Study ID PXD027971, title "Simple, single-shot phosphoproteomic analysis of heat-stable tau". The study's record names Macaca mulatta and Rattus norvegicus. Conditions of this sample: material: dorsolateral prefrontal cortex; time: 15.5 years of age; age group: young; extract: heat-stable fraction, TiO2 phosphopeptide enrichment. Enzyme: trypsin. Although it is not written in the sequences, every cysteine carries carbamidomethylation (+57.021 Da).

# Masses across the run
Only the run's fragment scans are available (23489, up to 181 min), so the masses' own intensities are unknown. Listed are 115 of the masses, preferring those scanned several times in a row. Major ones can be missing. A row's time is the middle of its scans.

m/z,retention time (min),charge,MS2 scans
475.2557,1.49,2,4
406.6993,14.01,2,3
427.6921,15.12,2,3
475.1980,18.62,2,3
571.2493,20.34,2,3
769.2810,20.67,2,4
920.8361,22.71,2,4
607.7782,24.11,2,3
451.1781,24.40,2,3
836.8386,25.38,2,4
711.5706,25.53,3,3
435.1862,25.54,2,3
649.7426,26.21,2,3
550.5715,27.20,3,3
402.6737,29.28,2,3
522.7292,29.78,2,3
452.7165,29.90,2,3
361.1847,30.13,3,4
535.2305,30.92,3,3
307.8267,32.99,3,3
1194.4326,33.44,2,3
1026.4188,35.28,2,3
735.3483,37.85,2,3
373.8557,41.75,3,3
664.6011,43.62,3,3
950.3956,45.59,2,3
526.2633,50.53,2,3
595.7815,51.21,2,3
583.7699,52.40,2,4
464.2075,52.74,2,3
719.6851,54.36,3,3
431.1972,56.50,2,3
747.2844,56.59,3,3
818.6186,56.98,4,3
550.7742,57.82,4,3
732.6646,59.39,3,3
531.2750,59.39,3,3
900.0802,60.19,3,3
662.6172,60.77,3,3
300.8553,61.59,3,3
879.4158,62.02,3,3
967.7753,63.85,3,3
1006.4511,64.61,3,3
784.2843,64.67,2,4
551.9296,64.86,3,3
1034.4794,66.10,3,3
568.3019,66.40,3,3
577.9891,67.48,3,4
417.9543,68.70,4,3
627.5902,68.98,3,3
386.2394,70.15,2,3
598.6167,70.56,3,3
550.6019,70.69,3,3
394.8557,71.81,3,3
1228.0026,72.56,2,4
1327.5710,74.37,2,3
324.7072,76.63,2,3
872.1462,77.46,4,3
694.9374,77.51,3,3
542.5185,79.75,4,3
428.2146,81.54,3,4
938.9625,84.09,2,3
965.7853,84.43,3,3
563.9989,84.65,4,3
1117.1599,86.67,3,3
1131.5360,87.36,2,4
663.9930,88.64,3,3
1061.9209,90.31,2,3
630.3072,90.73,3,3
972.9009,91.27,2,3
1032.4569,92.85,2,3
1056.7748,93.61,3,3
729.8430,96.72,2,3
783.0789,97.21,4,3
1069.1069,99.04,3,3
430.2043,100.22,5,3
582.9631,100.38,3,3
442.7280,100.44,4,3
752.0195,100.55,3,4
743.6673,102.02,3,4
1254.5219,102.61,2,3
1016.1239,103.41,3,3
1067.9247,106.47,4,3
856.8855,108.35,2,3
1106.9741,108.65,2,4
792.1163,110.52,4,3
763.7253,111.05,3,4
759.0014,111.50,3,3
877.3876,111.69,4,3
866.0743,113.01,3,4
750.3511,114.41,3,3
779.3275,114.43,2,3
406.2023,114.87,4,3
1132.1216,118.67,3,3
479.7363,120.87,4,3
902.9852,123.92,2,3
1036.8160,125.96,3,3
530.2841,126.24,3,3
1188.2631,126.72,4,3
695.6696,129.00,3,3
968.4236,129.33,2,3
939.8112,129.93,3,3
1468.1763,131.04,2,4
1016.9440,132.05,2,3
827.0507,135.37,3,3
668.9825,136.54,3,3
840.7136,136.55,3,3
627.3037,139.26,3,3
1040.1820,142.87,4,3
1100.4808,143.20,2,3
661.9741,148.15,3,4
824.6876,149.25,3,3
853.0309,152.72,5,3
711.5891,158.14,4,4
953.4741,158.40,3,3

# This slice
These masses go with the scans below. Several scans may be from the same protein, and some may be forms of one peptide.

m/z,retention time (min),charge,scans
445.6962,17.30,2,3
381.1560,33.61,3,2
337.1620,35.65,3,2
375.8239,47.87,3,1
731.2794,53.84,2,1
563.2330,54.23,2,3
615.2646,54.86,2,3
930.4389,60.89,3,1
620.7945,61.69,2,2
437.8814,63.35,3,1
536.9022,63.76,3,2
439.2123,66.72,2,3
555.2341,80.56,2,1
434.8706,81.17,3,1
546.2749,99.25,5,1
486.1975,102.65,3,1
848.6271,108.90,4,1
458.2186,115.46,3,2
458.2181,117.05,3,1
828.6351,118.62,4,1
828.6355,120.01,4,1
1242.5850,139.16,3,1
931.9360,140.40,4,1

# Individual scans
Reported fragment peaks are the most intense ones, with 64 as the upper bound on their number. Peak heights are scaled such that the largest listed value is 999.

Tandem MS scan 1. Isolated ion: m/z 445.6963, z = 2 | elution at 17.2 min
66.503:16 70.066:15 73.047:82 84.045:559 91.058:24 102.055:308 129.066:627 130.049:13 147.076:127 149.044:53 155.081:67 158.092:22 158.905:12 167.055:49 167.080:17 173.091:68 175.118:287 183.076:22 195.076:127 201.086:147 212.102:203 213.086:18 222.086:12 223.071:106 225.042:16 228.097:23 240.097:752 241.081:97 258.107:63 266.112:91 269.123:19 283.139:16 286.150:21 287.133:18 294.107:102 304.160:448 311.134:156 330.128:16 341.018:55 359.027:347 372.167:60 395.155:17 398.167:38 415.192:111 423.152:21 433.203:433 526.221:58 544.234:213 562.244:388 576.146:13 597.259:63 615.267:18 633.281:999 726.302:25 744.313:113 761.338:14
Fragment ions: 84.045 E-H2O immonium | 102.055 a1 | 158.092 y1-NH3 | 173.091 int(AE-CO) | 175.118 y1 | 183.076 int(AE-H2O) | 201.086 int(AE) | 240.097 b2-H2O | 241.081 b2-NH3 | 258.107 b2 | 286.150 y2-H2O | 287.133 y2-NH3 | 304.160 y2 | 311.134 b3-H2O | 330.128 int(AEE) | 372.167 y6-H2O 2+ | 415.192 y3-H2O | 433.203 y3 | 544.234 y4-H2O | 562.244 y4 | 615.267 y5-H2O | 633.281 y5 | 744.313 y6-NH3 | 761.338 y6
Hits:
1. EQAEEER - firm

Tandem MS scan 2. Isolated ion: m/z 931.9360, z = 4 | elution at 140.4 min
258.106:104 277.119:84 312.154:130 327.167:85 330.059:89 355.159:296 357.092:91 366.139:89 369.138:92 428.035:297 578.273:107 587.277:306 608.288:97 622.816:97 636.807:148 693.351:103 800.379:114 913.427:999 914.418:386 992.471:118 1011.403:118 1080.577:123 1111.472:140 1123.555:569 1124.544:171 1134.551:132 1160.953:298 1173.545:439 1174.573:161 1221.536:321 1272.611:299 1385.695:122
Fragment ions: 258.106 int(EQ) | 355.159 int(PEQ) | 578.273 b13-H2O 2+ | 587.277 b13 2+ | 636.807 b14 2+ | 693.351 b15 2+ | 913.427 y8-H3PO4 | 992.471 b22-NH3 2+ | 1011.403 y8 | 1123.555 y10-H3PO4 | 1173.545 b13 | 1221.536 y10 | 1272.611 b14 | 1385.695 b15
Hits:
1. VGGTKPAGGDFGEVLNSAANASATTTEPLPEQTQES(+79.97)L - tentative
2. VGGTKPAGGDFGEVLNSAANASATTTEPLPEQT(+79.97)QESL - speculative
Localization is not certain.

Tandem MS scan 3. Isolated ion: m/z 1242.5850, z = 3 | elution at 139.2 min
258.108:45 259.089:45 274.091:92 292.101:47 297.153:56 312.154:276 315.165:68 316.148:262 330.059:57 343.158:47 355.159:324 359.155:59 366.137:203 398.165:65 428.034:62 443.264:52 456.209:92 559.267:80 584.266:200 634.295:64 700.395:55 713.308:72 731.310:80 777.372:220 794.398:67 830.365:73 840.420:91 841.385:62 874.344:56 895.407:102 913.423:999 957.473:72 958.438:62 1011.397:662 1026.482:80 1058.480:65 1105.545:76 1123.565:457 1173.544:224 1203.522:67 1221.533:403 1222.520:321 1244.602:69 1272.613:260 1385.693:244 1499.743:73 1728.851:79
Fragment ions: 258.108 int(EQ) | 297.153 b4-H2O | 315.165 b4 | 355.159 int(PEQ) | 359.155 int(EQT) | 398.165 int(PAGGD) | 443.264 b5 | 456.209 int(PEQT) | 559.267 y5-H3PO4 | 584.266 int(PEQTQ) | 713.308 int(PEQTQE) | 840.420 b10 | 913.423 y8-H3PO4 | 957.473 b21 2+ | 1011.397 y8 | 1026.482 b12-H2O | 1123.565 y10-H3PO4 | 1173.544 b13 | 1203.522 y10-H2O | 1221.533 y10 | 1272.613 b14 | 1385.693 b15 | 1499.743 b16 | 1728.851 b19
Hits:
1. VGGTKPAGGDFGEVLNSAANASATTTEPLPEQTQES(+79.97)L with an M+1 precursor - tentative
2. VGGTKPAGGDFGEVLNSAANASATTTEPLPEQT(+79.97)QESL with an M+1 precursor - speculative
Localization is not certain.

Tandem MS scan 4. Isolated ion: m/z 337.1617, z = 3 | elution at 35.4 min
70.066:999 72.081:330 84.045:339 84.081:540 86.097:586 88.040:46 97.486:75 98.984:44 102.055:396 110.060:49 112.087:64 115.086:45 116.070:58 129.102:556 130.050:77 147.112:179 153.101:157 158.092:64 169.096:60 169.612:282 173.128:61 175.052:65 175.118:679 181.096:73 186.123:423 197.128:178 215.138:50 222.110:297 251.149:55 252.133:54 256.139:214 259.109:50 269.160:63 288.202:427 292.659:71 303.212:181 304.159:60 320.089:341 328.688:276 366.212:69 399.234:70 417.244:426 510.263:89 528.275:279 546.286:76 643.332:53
Fragment ions: 70.066 P immonium | 84.045 E-H2O immonium | 84.081 K-NH3 immonium | 86.097 L/I immonium | 102.055 E immonium | 112.087 R-NH3 immonium | 158.092 y1-NH3 | 169.096 b2-NH3 | 175.118 y1 | 186.123 b2 | 269.160 b3-H3PO4 | 288.202 y2 | 366.212 b4-H3PO4 | 399.234 y3-H2O | 417.244 y3 | 528.275 y4-H2O | 546.286 y4 | 643.332 y5
Hits:
1. GKT(+79.97)PEEIR - firm

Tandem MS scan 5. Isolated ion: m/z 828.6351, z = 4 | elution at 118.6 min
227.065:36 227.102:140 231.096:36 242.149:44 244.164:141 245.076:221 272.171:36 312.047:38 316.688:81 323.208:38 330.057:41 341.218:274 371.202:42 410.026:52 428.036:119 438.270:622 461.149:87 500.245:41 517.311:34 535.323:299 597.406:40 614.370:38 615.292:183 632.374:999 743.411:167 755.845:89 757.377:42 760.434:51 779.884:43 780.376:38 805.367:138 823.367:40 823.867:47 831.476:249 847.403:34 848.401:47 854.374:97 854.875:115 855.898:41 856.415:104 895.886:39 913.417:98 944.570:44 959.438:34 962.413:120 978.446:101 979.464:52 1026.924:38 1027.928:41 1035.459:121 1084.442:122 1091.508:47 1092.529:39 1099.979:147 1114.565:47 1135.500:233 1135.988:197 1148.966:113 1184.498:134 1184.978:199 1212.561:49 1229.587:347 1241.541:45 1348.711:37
Fragment ions: 227.065 int(DE-H2O) | 244.164 y2 | 245.076 int(DE) | 316.688 y6 2+ | 323.208 y3-H2O | 341.218 y3 | 371.202 b3 | 438.270 y4 | 461.149 int(TDED) | 500.245 b4 | 535.323 y5 | 615.292 b10 2+ | 632.374 y6 | 743.411 y7-NH3 | 755.845 b13-H3PO4 2+ | 760.434 y7 | 831.476 y8 | 854.374 b14 2+ | 854.875 b14 2+ M+1 | 855.898 b15-H3PO4 2+ | 895.886 b15-H2O 2+ | 913.417 b16-H3PO4 2+ | 944.570 y9 | 962.413 b16 2+ | 1026.924 b17 2+ | 1035.459 b18-H3PO4 2+ | 1084.442 b18 2+ | 1099.979 b19-H3PO4 2+ | 1114.565 b9 | 1135.500 b20-H3PO4 2+ | 1148.966 b19 2+ | 1184.498 b20 2+ | 1212.561 b10-NH3 | 1229.587 b10
Hits:
1. RVDEFPVRDDPS(+79.97)DVTDEDEALAQPPPPPK - firm

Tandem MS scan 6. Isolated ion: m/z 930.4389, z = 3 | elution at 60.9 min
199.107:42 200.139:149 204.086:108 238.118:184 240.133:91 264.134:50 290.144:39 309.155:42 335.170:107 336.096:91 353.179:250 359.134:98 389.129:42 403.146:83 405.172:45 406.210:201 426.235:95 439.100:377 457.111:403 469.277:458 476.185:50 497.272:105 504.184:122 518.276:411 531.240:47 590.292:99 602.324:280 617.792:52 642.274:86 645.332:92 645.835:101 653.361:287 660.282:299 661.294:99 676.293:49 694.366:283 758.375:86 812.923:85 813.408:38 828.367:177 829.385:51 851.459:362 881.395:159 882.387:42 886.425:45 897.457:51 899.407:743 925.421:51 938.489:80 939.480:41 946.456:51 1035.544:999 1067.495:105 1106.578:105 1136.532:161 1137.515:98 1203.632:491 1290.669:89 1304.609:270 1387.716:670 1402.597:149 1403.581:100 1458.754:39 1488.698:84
Fragment ions: 199.107 int(PT) | 240.133 int(PAA) | 336.096 int(PAS(+79.97)) | 353.179 int(PAPS) | 403.146 b4 | 426.235 y8 2+ | 469.277 y4 | 504.184 int(PAS(+79.97)PA) | 518.276 y10 2+ | 531.240 b5 | 602.324 y12 2+ | 642.274 b6-H2O | 645.835 y13 2+ | 653.361 y6 | 660.282 b6 | 694.366 y14 2+ | 812.923 y17-H3PO4 2+ | 828.367 b8 | 851.459 y8 | 881.395 b9-H2O | 882.387 b9-NH3 | 899.407 b9 | 938.489 y9 | 1035.544 y10 | 1067.495 b11 | 1106.578 y11 | 1136.532 b12-H3PO4 | 1203.632 y12 | 1290.669 y13 | 1304.609 b14-H3PO4 | 1387.716 y14 | 1402.597 b14 | 1458.754 y15 | 1488.698 b16-H3PO4
Hits:
1. ASDEKEPAAPAS(+79.97)PAPSPAPSPTPSPPQK - firm

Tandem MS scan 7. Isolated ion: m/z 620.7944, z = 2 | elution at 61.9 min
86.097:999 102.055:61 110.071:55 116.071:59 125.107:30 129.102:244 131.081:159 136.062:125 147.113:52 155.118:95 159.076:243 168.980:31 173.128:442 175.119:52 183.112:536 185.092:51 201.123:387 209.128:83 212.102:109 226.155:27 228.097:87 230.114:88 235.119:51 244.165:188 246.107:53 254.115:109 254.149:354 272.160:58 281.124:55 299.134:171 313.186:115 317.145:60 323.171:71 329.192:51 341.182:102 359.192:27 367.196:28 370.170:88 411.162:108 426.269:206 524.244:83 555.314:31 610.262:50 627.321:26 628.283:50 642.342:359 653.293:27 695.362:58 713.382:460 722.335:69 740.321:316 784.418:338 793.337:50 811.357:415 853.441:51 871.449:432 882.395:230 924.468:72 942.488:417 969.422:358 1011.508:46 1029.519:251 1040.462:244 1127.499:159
Fragment ions: 86.097 L/I immonium | 102.055 E immonium | 129.102 y1-H2O | 131.081 int(SA-CO) | 147.113 y1 | 159.076 int(SA) | 173.128 a2 | 183.112 b2-H2O | 201.123 b2 | 212.102 int(ASA-H2O) | 226.155 y2-H2O | 228.097 int(SAS-H2O) | 230.114 int(ASA) | 244.165 y2 | 246.107 int(SAS) | 254.149 b3-H2O | 272.160 b3 | 313.186 y3-H3PO4 | 317.145 int(SASA) | 341.182 b4-H2O | 359.192 b4 | 411.162 y3 | 426.269 y4-H3PO4 | 524.244 y4 | 555.314 y5-H3PO4 | 642.342 y6-H3PO4 | 653.293 y5 | 713.382 y7-H3PO4 | 740.321 y6 | 784.418 y8-H3PO4 | 811.357 y7 | 871.449 y9-H3PO4 | 882.395 y8 | 942.488 y10-H3PO4 | 969.422 y9 | 1029.519 y11-H3PO4 | 1040.462 y10 | 1127.499 y11
Hits:
1. LSASAASELS(+79.97)PK - firm

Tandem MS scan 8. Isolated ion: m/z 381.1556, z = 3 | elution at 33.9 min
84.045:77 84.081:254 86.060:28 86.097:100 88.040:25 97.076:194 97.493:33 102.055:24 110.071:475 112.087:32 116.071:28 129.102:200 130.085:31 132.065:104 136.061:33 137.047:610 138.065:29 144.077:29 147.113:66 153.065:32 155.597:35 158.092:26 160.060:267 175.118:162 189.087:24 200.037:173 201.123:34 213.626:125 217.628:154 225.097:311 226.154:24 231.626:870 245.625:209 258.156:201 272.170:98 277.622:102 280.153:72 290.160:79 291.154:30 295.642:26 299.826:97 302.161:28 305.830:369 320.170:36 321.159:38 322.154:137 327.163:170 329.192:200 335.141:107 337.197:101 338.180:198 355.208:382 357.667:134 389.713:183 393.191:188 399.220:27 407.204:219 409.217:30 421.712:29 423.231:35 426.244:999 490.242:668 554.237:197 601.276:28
Fragment ions: 86.097 L/I immonium | 110.071 H immonium | 112.087 R-NH3 immonium | 153.065 y2-NH3 2+ | 158.092 y1-NH3 | 175.118 y1 | 213.626 y4-CH4SO 2+ | 225.097 b2 | 245.625 y4 2+ | 258.156 y2-CH4SO | 277.622 b5-H3PO4 2+ | 320.170 b3-H2O | 322.154 y2 | 329.192 y3-CH4SO | 338.180 b3 | 393.191 y3 | 407.204 b4-H3PO4 | 426.244 y4-CH4SO | 490.242 y4 | 554.237 b5-H3PO4
Hits:
1. HSIS(+79.97)M(+15.99)PAM(+15.99)R - firm

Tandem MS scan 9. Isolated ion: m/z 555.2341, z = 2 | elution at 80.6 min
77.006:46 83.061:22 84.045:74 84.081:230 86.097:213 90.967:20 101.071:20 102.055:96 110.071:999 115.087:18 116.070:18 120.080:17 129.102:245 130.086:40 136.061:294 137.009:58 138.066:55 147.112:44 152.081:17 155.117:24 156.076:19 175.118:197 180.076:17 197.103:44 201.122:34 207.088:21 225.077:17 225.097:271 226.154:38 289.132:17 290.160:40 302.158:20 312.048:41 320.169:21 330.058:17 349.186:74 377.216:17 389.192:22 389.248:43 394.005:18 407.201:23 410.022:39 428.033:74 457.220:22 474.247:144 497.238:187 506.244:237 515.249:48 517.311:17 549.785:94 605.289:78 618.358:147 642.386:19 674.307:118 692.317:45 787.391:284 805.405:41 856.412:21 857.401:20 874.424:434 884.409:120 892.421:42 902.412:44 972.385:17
Fragment ions: 86.097 L/I immonium | 110.071 H immonium | 175.118 y1 | 197.103 a2 | 201.122 int(SI) | 207.088 b2-H2O | 225.097 b2 | 289.132 y2-NH3 | 320.169 b3-H2O | 407.201 b4-H3PO4 | 457.220 y4-NH3 | 474.247 y4 | 506.244 p-H3PO4 2+ | 605.289 y5 | 674.307 y6-H3PO4 | 787.391 y7-H3PO4 | 874.424 y8-H3PO4
Hits:
1. HSIS(+79.97)MPAMR - fair
2. HS(+79.97)ISMPAMR - speculative
Localization is not certain.

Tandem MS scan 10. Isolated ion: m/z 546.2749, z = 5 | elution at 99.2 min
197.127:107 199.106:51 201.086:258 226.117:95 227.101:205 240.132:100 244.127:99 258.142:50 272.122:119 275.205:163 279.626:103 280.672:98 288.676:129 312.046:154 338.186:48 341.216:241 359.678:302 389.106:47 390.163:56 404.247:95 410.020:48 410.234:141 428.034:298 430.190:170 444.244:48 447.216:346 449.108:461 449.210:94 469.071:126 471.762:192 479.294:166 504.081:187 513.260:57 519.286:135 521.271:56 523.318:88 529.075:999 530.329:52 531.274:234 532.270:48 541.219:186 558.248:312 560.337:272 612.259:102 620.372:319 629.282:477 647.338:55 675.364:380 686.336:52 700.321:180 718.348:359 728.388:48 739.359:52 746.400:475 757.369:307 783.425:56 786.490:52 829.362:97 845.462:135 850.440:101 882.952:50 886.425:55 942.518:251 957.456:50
Fragment ions: -
Hits: unknown

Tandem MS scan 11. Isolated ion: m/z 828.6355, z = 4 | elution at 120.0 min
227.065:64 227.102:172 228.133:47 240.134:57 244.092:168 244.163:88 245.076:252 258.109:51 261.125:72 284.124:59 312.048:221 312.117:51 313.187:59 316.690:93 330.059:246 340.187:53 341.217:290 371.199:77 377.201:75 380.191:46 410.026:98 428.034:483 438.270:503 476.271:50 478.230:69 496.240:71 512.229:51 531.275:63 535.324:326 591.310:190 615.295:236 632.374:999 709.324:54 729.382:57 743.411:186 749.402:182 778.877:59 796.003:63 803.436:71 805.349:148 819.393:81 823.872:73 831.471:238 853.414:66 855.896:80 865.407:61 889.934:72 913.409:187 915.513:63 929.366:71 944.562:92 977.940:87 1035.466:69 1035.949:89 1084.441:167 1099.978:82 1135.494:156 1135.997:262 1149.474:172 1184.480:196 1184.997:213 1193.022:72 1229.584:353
Same precursor as scan 5. Shared peaks include that scan's y2, y3, y4, y5, y6, y6 2+, y8 and y9.
Fragment ions: 227.065 int(DE-H2O) | 244.163 y2 | 245.076 int(DE) | 313.187 int(LAQ) | 316.690 y6 2+ | 341.217 y3 | 371.199 b3 | 438.270 y4 | 535.324 y5 | 615.295 b10 2+ | 632.374 y6 | 743.411 y7-NH3 | 831.471 y8 | 855.896 b15-H3PO4 2+ | 913.409 b16-H3PO4 2+ | 944.562 y9 | 977.940 b17-H3PO4 2+ | 1035.466 b18-H3PO4 2+ | 1084.441 b18 2+ | 1099.978 b19-H3PO4 2+ | 1135.494 b20-H3PO4 2+ | 1135.997 b20-H3PO4 2+ M+1 | 1184.480 b20 2+ | 1229.584 b10
Hits:
1. RVDEFPVRDDPS(+79.97)DVTDEDEALAQPPPPPK - fair
2. RVDEFPVRDDPSDVT(+79.97)DEDEALAQPPPPPK - speculative
Localization is not certain.

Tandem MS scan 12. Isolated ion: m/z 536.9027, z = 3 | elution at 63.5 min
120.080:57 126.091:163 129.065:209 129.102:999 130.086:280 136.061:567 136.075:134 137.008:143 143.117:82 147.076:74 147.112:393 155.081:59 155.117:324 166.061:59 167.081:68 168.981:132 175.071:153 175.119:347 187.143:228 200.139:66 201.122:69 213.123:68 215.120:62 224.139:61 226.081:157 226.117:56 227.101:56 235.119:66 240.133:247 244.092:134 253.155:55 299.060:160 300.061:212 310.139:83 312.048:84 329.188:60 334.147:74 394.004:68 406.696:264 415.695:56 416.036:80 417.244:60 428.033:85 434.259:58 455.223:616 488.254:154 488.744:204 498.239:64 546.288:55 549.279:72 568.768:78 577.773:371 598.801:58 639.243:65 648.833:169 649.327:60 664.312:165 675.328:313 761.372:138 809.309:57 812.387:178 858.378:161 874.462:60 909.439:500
Fragment ions: 147.076 a2 | 175.071 b2 | 175.119 y1 | 244.092 b3-H3PO4 | 406.696 y6 2+ | 417.244 y3 | 455.223 y7 2+ | 546.288 y4 | 568.768 y10-H2O 2+ | 577.773 y10 2+ | 675.328 y5 | 812.387 y6 | 909.439 y7
Hits:
1. SSS(+79.97)LGSTPHEELER - fair
2. SS(+79.97)SLGSTPHEELER - speculative
3. S(+79.97)SSLGSTPHEELER - speculative
4. SSSLGS(+79.97)TPHEELER - speculative
Localization is not certain.

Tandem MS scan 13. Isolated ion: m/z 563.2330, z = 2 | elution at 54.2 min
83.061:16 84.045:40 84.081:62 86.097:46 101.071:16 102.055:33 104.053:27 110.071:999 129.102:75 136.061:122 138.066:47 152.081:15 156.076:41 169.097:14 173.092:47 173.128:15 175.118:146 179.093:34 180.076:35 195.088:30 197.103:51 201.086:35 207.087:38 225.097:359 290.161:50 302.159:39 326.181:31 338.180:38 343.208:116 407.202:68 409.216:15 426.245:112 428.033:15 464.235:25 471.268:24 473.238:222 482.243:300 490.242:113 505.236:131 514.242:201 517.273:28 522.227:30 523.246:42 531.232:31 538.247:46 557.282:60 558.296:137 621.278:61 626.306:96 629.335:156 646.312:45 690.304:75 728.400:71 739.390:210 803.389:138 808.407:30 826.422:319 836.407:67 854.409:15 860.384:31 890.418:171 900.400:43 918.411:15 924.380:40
Relative to scan 8, this peptide measures about 15.99 Da lighter. The peaks in common include scan 8's b2, b3, y1 and y4.
Fragment ions: 86.097 L/I immonium | 104.053 M immonium | 110.071 H immonium | 169.097 int(PA) | 175.118 y1 | 197.103 a2 | 207.087 b2-H2O | 225.097 b2 | 338.180 b3 | 407.202 b4-H3PO4 | 426.245 y4-CH4SO | 490.242 y4 | 514.242 p-H3PO4 2+ | 531.232 p-CH4SO 2+ | 557.282 y5-CH4SO | 621.278 y5 | 690.304 y6-H3PO4 | 803.389 y7-H3PO4 | 890.418 y8-H3PO4
Hits:
1. HSIS(+79.97)MPAM(+15.99)R - firm

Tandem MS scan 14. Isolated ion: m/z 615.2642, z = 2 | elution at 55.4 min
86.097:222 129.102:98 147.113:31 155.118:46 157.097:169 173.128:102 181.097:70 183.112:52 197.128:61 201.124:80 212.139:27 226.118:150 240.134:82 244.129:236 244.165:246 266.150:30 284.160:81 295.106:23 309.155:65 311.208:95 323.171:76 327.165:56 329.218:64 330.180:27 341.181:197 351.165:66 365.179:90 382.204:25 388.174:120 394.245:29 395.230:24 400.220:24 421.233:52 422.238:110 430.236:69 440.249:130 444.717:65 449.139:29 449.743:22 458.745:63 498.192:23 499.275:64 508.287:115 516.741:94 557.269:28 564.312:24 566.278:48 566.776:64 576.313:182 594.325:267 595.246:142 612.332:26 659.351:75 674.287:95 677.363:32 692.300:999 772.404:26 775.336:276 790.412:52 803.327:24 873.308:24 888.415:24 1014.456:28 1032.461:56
Fragment ions: 86.097 L/I immonium | 129.102 a2 | 147.113 y1 | 157.097 b2 | 173.128 int(SL-CO) | 183.112 int(SL-H2O) | 201.124 int(SL) | 226.118 b3-H2O | 244.129 b3 | 244.165 y2 | 295.106 int(LT(+79.97)) | 388.174 y7-H3PO4 2+ | 400.220 y4-H3PO4 | 440.249 b5-H3PO4 | 444.717 y8-H3PO4 2+ | 449.139 int(PPSS(+79.97)) | 498.192 y4 | 516.741 y10-H3PO4 2+ | 566.278 p-H3PO4 2+ | 566.776 p-H3PO4 2+ M+1 | 594.325 y6-H3PO4 | 595.246 y5 | 674.287 y6-H2O | 692.300 y6 | 775.336 y7-H3PO4 | 873.308 y7 | 888.415 y8-H3PO4 | 1032.461 y10-H3PO4
Hits:
1. VGSLT(+79.97)PPSS(+79.97)PK - fair
2. VGSLT(+79.97)PPS(+79.97)SPK - speculative
Localization is not certain.

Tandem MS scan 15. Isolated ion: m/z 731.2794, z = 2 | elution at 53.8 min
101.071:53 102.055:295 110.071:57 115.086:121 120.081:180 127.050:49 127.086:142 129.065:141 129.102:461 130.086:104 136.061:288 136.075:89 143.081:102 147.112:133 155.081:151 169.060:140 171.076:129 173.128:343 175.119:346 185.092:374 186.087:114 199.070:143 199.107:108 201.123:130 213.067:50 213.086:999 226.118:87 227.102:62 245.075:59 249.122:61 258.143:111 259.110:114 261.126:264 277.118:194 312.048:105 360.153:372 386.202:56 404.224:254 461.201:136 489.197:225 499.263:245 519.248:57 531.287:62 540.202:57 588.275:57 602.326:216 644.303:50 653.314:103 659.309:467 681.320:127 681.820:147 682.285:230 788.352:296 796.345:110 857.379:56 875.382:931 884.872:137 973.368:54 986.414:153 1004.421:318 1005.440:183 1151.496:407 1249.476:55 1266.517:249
Fragment ions: 101.071 Q immonium | 102.055 E immonium | 120.081 F immonium | 175.119 y1 | 185.092 a2 | 213.086 b2 | 249.122 int(FE-CO) | 277.118 int(FE) | 360.153 b3 | 404.224 y3 | 461.201 a4 | 489.197 b4 | 519.248 y4 | 588.275 y5-H3PO4 | 659.309 y6-H3PO4 | 682.285 p-H3PO4 2+ | 788.352 y7-H3PO4 | 875.382 y8-H3PO4 | 973.368 y8 | 1004.421 y9-H3PO4 | 1151.496 y10-H3PO4 | 1249.476 y10 | 1266.517 y11-H3PO4
Hits:
1. PDFESEAS(+79.97)DTQR - firm

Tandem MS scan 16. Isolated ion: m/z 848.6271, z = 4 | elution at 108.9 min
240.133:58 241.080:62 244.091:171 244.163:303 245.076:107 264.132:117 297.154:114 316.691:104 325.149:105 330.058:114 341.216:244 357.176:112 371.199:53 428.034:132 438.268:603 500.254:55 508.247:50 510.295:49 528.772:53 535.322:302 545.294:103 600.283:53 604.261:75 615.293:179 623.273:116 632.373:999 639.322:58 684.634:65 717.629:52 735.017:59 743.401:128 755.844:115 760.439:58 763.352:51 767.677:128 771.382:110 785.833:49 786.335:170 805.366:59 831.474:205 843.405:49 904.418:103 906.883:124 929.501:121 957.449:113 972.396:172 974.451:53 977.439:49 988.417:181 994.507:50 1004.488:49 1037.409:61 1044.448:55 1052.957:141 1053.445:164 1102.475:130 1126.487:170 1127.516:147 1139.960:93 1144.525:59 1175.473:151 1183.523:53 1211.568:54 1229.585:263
Compared with scan 5, this peptide measures about 79.97 Da heavier. Recurring here: that scan's y2, y3, y4, y5, y6, y6 2+, y7 and y8.
Fragment ions: 244.163 y2 | 245.076 int(DE) | 297.154 int(AQP) | 316.691 y6 2+ | 341.216 y3 | 371.199 b3 | 438.268 y4 | 500.254 b4 | 535.322 y5 | 615.293 b10 2+ | 632.373 y6 | 743.401 y7-NH3 | 755.844 b13-H3PO4 2+ | 760.439 y7 | 831.474 y8 | 1139.960 b19-H3PO4 2+ | 1175.473 b20-H3PO4 2+ | 1211.568 b10-H2O | 1229.585 b10
Hits:
1. RVDEFPVRDDPS(+79.97)DVT(+79.97)DEDEALAQPPPPPK - good

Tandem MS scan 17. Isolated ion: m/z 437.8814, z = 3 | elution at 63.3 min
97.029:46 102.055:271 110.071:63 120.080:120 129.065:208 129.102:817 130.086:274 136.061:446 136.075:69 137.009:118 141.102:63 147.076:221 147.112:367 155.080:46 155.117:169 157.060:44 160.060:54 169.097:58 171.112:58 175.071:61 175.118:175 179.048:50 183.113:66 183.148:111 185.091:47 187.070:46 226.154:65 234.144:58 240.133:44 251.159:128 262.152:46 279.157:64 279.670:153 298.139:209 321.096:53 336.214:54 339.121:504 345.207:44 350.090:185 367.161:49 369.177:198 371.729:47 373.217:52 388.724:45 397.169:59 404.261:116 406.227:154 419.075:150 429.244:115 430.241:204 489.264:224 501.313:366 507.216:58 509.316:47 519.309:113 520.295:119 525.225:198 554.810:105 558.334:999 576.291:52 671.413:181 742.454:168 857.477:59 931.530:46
Fragment ions: 129.102 y1-H2O | 130.086 y1-NH3 | 147.076 a2 | 147.112 y1 | 157.060 b2-H2O | 175.071 b2 | 251.159 y4 2+ | 279.670 y5 2+ | 336.214 y6 2+ | 371.729 y7 2+ | 404.261 y3 | 429.244 y8 2+ | 501.313 y4 | 520.295 y10-H3PO4 2+ | 558.334 y5 | 671.413 y6 | 742.454 y7 | 857.477 y8
Hits:
1. SSS(+79.97)LDALGPTRK - good

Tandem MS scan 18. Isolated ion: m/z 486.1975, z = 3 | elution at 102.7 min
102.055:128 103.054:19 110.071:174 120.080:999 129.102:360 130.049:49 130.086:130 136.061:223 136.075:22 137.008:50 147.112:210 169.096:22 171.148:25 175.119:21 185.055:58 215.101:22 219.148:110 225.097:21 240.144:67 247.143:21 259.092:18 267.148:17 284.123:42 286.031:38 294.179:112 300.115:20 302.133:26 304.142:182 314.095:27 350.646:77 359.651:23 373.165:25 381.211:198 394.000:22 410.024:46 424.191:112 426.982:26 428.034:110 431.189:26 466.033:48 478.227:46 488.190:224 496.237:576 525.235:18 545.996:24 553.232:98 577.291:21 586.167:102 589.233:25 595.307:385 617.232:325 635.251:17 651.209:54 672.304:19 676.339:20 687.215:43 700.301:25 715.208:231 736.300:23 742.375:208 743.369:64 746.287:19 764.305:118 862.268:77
Fragment ions: 102.055 E immonium | 120.080 F immonium | 129.102 y1-H2O | 130.086 y1-NH3 | 147.112 y1 | 215.101 int(VD) | 219.148 int(FV-CO) | 240.144 b2-CH4SO | 247.143 int(FV) | 284.123 int(VDS-H2O) | 294.179 y2 | 302.133 int(VDS) | 304.142 b2 | 373.165 b3-H3PO4 | 381.211 y3 | 478.227 y4-H2O | 488.190 b4-H3PO4 | 496.237 y4 | 577.291 y5-H2O | 586.167 b4 | 595.307 y5 | 617.232 b5-H3PO4 | 651.209 b5-CH4SO | 687.215 a5 | 715.208 b5 | 742.375 y6 | 764.305 b6-H3PO4 | 862.268 b6
Hits:
1. RM(+15.99)S(+79.97)DEFVDSFK - firm

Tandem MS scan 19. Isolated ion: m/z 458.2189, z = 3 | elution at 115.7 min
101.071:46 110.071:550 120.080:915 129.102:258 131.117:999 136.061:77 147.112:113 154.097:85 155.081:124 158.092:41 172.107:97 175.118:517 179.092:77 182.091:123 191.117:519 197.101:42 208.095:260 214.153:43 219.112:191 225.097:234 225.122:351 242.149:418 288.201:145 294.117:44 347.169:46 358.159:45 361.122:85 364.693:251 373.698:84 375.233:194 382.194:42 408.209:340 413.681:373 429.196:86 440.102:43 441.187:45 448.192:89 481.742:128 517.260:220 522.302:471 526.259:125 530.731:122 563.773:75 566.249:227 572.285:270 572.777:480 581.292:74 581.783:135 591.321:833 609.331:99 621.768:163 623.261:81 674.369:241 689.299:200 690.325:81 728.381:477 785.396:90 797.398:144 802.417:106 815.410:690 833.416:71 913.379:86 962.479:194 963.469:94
Fragment ions: 101.071 Q immonium | 110.071 H immonium | 120.080 F immonium | 158.092 y1-NH3 | 175.118 y1 | 191.117 int(AF-CO) | 197.101 int(SH-CO) | 214.153 a2 | 219.112 int(AF) | 225.097 int(SH) | 225.122 b2-NH3 | 242.149 b2 | 288.201 y2 | 347.169 int(QAF) | 364.693 y6-H3PO4 2+ | 375.233 y3 | 408.209 y7-H3PO4 2+ | 413.681 y6 2+ | 448.192 y7-H2O 2+ | 481.742 y8-H3PO4 2+ | 517.260 y9-H3PO4 2+ | 522.302 y4 | 530.731 y8 2+ | 566.249 y9 2+ | 581.292 y10-H3PO4 2+ | 591.321 y5-H3PO4 | 621.768 y10-NH3 2+ | 689.299 y5 | 728.381 y6-H3PO4 | 815.410 y7-H3PO4 | 913.379 y7 | 962.479 y8-H3PO4
Hits:
1. LQAFSHS(+79.97)FSIR - firm

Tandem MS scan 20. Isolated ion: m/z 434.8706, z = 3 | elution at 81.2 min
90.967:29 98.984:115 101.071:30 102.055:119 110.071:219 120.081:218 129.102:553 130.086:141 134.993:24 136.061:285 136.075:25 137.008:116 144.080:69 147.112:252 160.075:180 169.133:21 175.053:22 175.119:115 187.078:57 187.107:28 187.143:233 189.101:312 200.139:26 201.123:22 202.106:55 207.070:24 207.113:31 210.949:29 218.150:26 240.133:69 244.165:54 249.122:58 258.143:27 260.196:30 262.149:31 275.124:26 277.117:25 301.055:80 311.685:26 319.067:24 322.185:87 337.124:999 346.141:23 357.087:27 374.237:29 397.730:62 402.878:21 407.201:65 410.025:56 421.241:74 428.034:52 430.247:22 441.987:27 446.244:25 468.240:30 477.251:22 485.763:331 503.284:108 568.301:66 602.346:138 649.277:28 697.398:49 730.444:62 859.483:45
Fragment ions: 102.055 E immonium | 120.081 F immonium | 129.102 y1-H2O | 130.086 y1-NH3 | 147.112 y1 | 260.196 y2 | 346.141 b3-H3PO4 | 374.237 y3 | 421.241 y7-H2O 2+ | 430.247 y7 2+ | 485.763 y8-H2O 2+ | 503.284 y4 | 568.301 y9 2+ | 602.346 y5 | 730.444 y6 | 859.483 y7
Hits:
1. S(+79.97)FEEKVENLK - firm

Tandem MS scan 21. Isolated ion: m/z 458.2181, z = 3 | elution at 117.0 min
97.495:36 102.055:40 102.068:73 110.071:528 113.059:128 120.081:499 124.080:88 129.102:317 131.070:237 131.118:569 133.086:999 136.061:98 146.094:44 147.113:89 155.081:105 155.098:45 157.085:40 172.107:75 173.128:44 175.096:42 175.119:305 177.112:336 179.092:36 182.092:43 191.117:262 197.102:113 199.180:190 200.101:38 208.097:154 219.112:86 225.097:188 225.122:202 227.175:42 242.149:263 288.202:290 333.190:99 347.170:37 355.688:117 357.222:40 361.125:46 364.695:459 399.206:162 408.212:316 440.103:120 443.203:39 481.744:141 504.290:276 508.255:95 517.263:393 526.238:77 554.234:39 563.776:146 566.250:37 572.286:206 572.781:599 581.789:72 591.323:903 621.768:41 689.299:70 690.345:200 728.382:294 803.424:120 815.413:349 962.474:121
Same precursor as scan 19. A modification may sit on another residue here, which would move the fragments between the two sites. The peaks in common include scan 19's b2, y1, y2, y5 and y9 2+.
Fragment ions: 110.071 H immonium | 120.081 F immonium | 172.107 int(QA-CO) | 175.119 y1 | 191.117 int(AF-CO) | 197.102 int(SH-CO) | 200.101 int(QA) | 219.112 int(AF) | 225.097 int(SH) | 225.122 b2-NH3 | 242.149 b2 | 288.202 y2 | 347.170 int(QAF) | 357.222 y3-H3PO4 | 364.695 y6-H3PO4 2+ | 408.212 y7-H3PO4 2+ | 443.203 int(AFSH) | 481.744 y8-H3PO4 2+ | 504.290 y4-H3PO4 | 517.263 y9-H3PO4 2+ | 566.250 y9 2+ | 591.323 y5-H3PO4 | 621.768 y10-NH3 2+ | 689.299 y5 | 728.382 y6-H3PO4 | 815.413 y7-H3PO4 | 962.474 y8-H3PO4
Hits:
1. LQAFSHSFS(+79.97)IR - good

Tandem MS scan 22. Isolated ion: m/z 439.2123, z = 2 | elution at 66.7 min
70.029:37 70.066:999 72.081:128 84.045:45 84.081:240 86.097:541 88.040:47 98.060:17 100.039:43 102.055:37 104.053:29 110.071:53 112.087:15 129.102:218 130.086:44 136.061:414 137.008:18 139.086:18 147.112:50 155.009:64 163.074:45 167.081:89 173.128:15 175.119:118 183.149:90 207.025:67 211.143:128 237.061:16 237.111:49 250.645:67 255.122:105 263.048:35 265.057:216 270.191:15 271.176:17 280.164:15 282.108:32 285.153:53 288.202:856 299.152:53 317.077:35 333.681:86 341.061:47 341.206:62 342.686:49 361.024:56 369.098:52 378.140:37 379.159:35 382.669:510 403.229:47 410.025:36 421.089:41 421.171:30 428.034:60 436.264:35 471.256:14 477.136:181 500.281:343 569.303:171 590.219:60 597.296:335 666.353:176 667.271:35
Fragment ions: 70.066 P immonium | 86.097 L/I immonium | 88.040 D immonium | 112.087 R-NH3 immonium | 175.119 y1 | 183.149 a2 | 211.143 b2 | 237.061 int(PS(+79.97)-CO) | 250.645 y4 2+ | 265.057 int(PS(+79.97)) | 270.191 y2-H2O | 271.176 y2-NH3 | 280.164 b3-H3PO4 | 285.153 y5-H3PO4 2+ | 288.202 y2 | 333.681 y6-H3PO4 2+ | 378.140 b3 | 382.669 y6 2+ | 403.229 y3 | 477.136 int(PS(+79.97)PD) | 500.281 y4 | 569.303 y5-H3PO4 | 590.219 b5 | 666.353 y6-H3PO4 | 667.271 y5
Hits:
1. LPS(+79.97)PDIR - firm

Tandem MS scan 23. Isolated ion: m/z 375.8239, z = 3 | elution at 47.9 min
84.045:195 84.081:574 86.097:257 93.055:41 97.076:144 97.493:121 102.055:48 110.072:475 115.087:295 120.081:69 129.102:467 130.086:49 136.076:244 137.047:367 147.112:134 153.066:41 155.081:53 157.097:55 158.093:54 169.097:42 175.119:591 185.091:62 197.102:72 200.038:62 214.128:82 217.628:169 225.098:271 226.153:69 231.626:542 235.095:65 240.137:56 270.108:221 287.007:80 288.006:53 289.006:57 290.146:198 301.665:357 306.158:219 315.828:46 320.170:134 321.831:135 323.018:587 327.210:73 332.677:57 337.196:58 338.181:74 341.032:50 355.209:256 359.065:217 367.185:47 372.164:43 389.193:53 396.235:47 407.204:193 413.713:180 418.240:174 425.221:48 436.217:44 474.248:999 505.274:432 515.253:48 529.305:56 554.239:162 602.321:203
Same neutral mass as scan 13, at another charge, but 6 min earlier. A modification may sit on another residue here, which would move the fragments between the two sites. Shared peaks include that scan's b2, b3 and y1.
Fragment ions: 86.097 L/I immonium | 110.072 H immonium | 158.093 y1-NH3 | 175.119 y1 | 197.102 a2 | 225.098 b2 | 306.158 y2 | 320.170 b3-H2O | 338.181 b3 | 407.204 b4-H3PO4 | 474.248 y4 | 554.239 b5-H3PO4
Hits:
1. HSIS(+79.97)M(+15.99)PAMR - firm

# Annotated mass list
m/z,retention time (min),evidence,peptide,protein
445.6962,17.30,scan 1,EQAEEER,ATP5IF1
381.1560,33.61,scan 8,HSIS(+79.97)M(+15.99)PAM(+15.99)R,TPD52
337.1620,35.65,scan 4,GKT(+79.97)PEEIR,Skp1
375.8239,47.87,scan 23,HSIS(+79.97)M(+15.99)PAMR,TPD52
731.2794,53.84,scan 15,PDFESEAS(+79.97)DTQR,RABL6
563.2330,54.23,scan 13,HSIS(+79.97)MPAM(+15.99)R,TPD52
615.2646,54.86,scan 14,VGSLT(+79.97)PPSS(+79.97)PK (site uncertain),AP2-associated protein kinase 1 (A0A8J8YR89)
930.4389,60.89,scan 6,ASDEKEPAAPAS(+79.97)PAPSPAPSPTPSPPQK,MAP7D1
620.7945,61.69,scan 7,LSASAASELS(+79.97)PK,MAP7D1
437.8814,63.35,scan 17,SSS(+79.97)LDALGPTRK,C1H1orf198
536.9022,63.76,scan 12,SSS(+79.97)LGSTPHEELER (site uncertain),EIF4ENIF1
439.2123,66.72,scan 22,LPS(+79.97)PDIR,C1H1orf198
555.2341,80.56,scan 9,HSIS(+79.97)MPAMR (site uncertain),TPD52
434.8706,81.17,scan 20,S(+79.97)FEEKVENLK,TPD52
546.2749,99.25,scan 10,unknown,-
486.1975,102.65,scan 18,RM(+15.99)S(+79.97)DEFVDSFK,Bcl2 antagonist of cell death (G7NCI9)
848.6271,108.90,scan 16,RVDEFPVRDDPS(+79.97)DVT(+79.97)DEDEALAQPPPPPK,RABL6
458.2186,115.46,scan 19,LQAFSHS(+79.97)FSIR,TPD52
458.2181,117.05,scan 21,LQAFSHSFS(+79.97)IR,TPD52
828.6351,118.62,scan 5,RVDEFPVRDDPS(+79.97)DVTDEDEALAQPPPPPK,RABL6
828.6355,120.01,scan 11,RVDEFPVRDDPS(+79.97)DVTDEDEALAQPPPPPK (site uncertain),RABL6
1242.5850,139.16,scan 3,VGGTKPAGGDFGEVLNSAANASATTTEPLPEQTQES(+79.97)L with an M+1 precursor (site uncertain),TPD52
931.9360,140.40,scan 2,VGGTKPAGGDFGEVLNSAANASATTTEPLPEQTQES(+79.97)L (only a guess),"TPD52, if the peptide is right"

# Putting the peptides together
- Scans 3, 8, 9, 13, 19, 20, 21 and 23: 4 peptides of Tumor protein D52 (TPD52, A0A5F7ZU92). These scans cover residues 283-293, 297-305, 312-321 and 324-360 of its 360 residues. Scan 2 may belong here too.
- Scans 5, 11, 15 and 16: 2 peptides of Rab-like protein 6 (RABL6, F7AJN9). These scans cover residues 573-613 of its 728 residues.
- Scans 6 and 7: 2 peptides of MAP7 domain containing 1 (MAP7D1, A0A5F7Z8M9). These scans cover residues 451-462 and 533-560 of its 841 residues.
- Scans 17 and 22: 2 peptides of Chromosome 1 C1orf198 homolog (C1H1orf198, F6TLD1). These scans cover residues 173-184 and 287-293 of its 369 residues.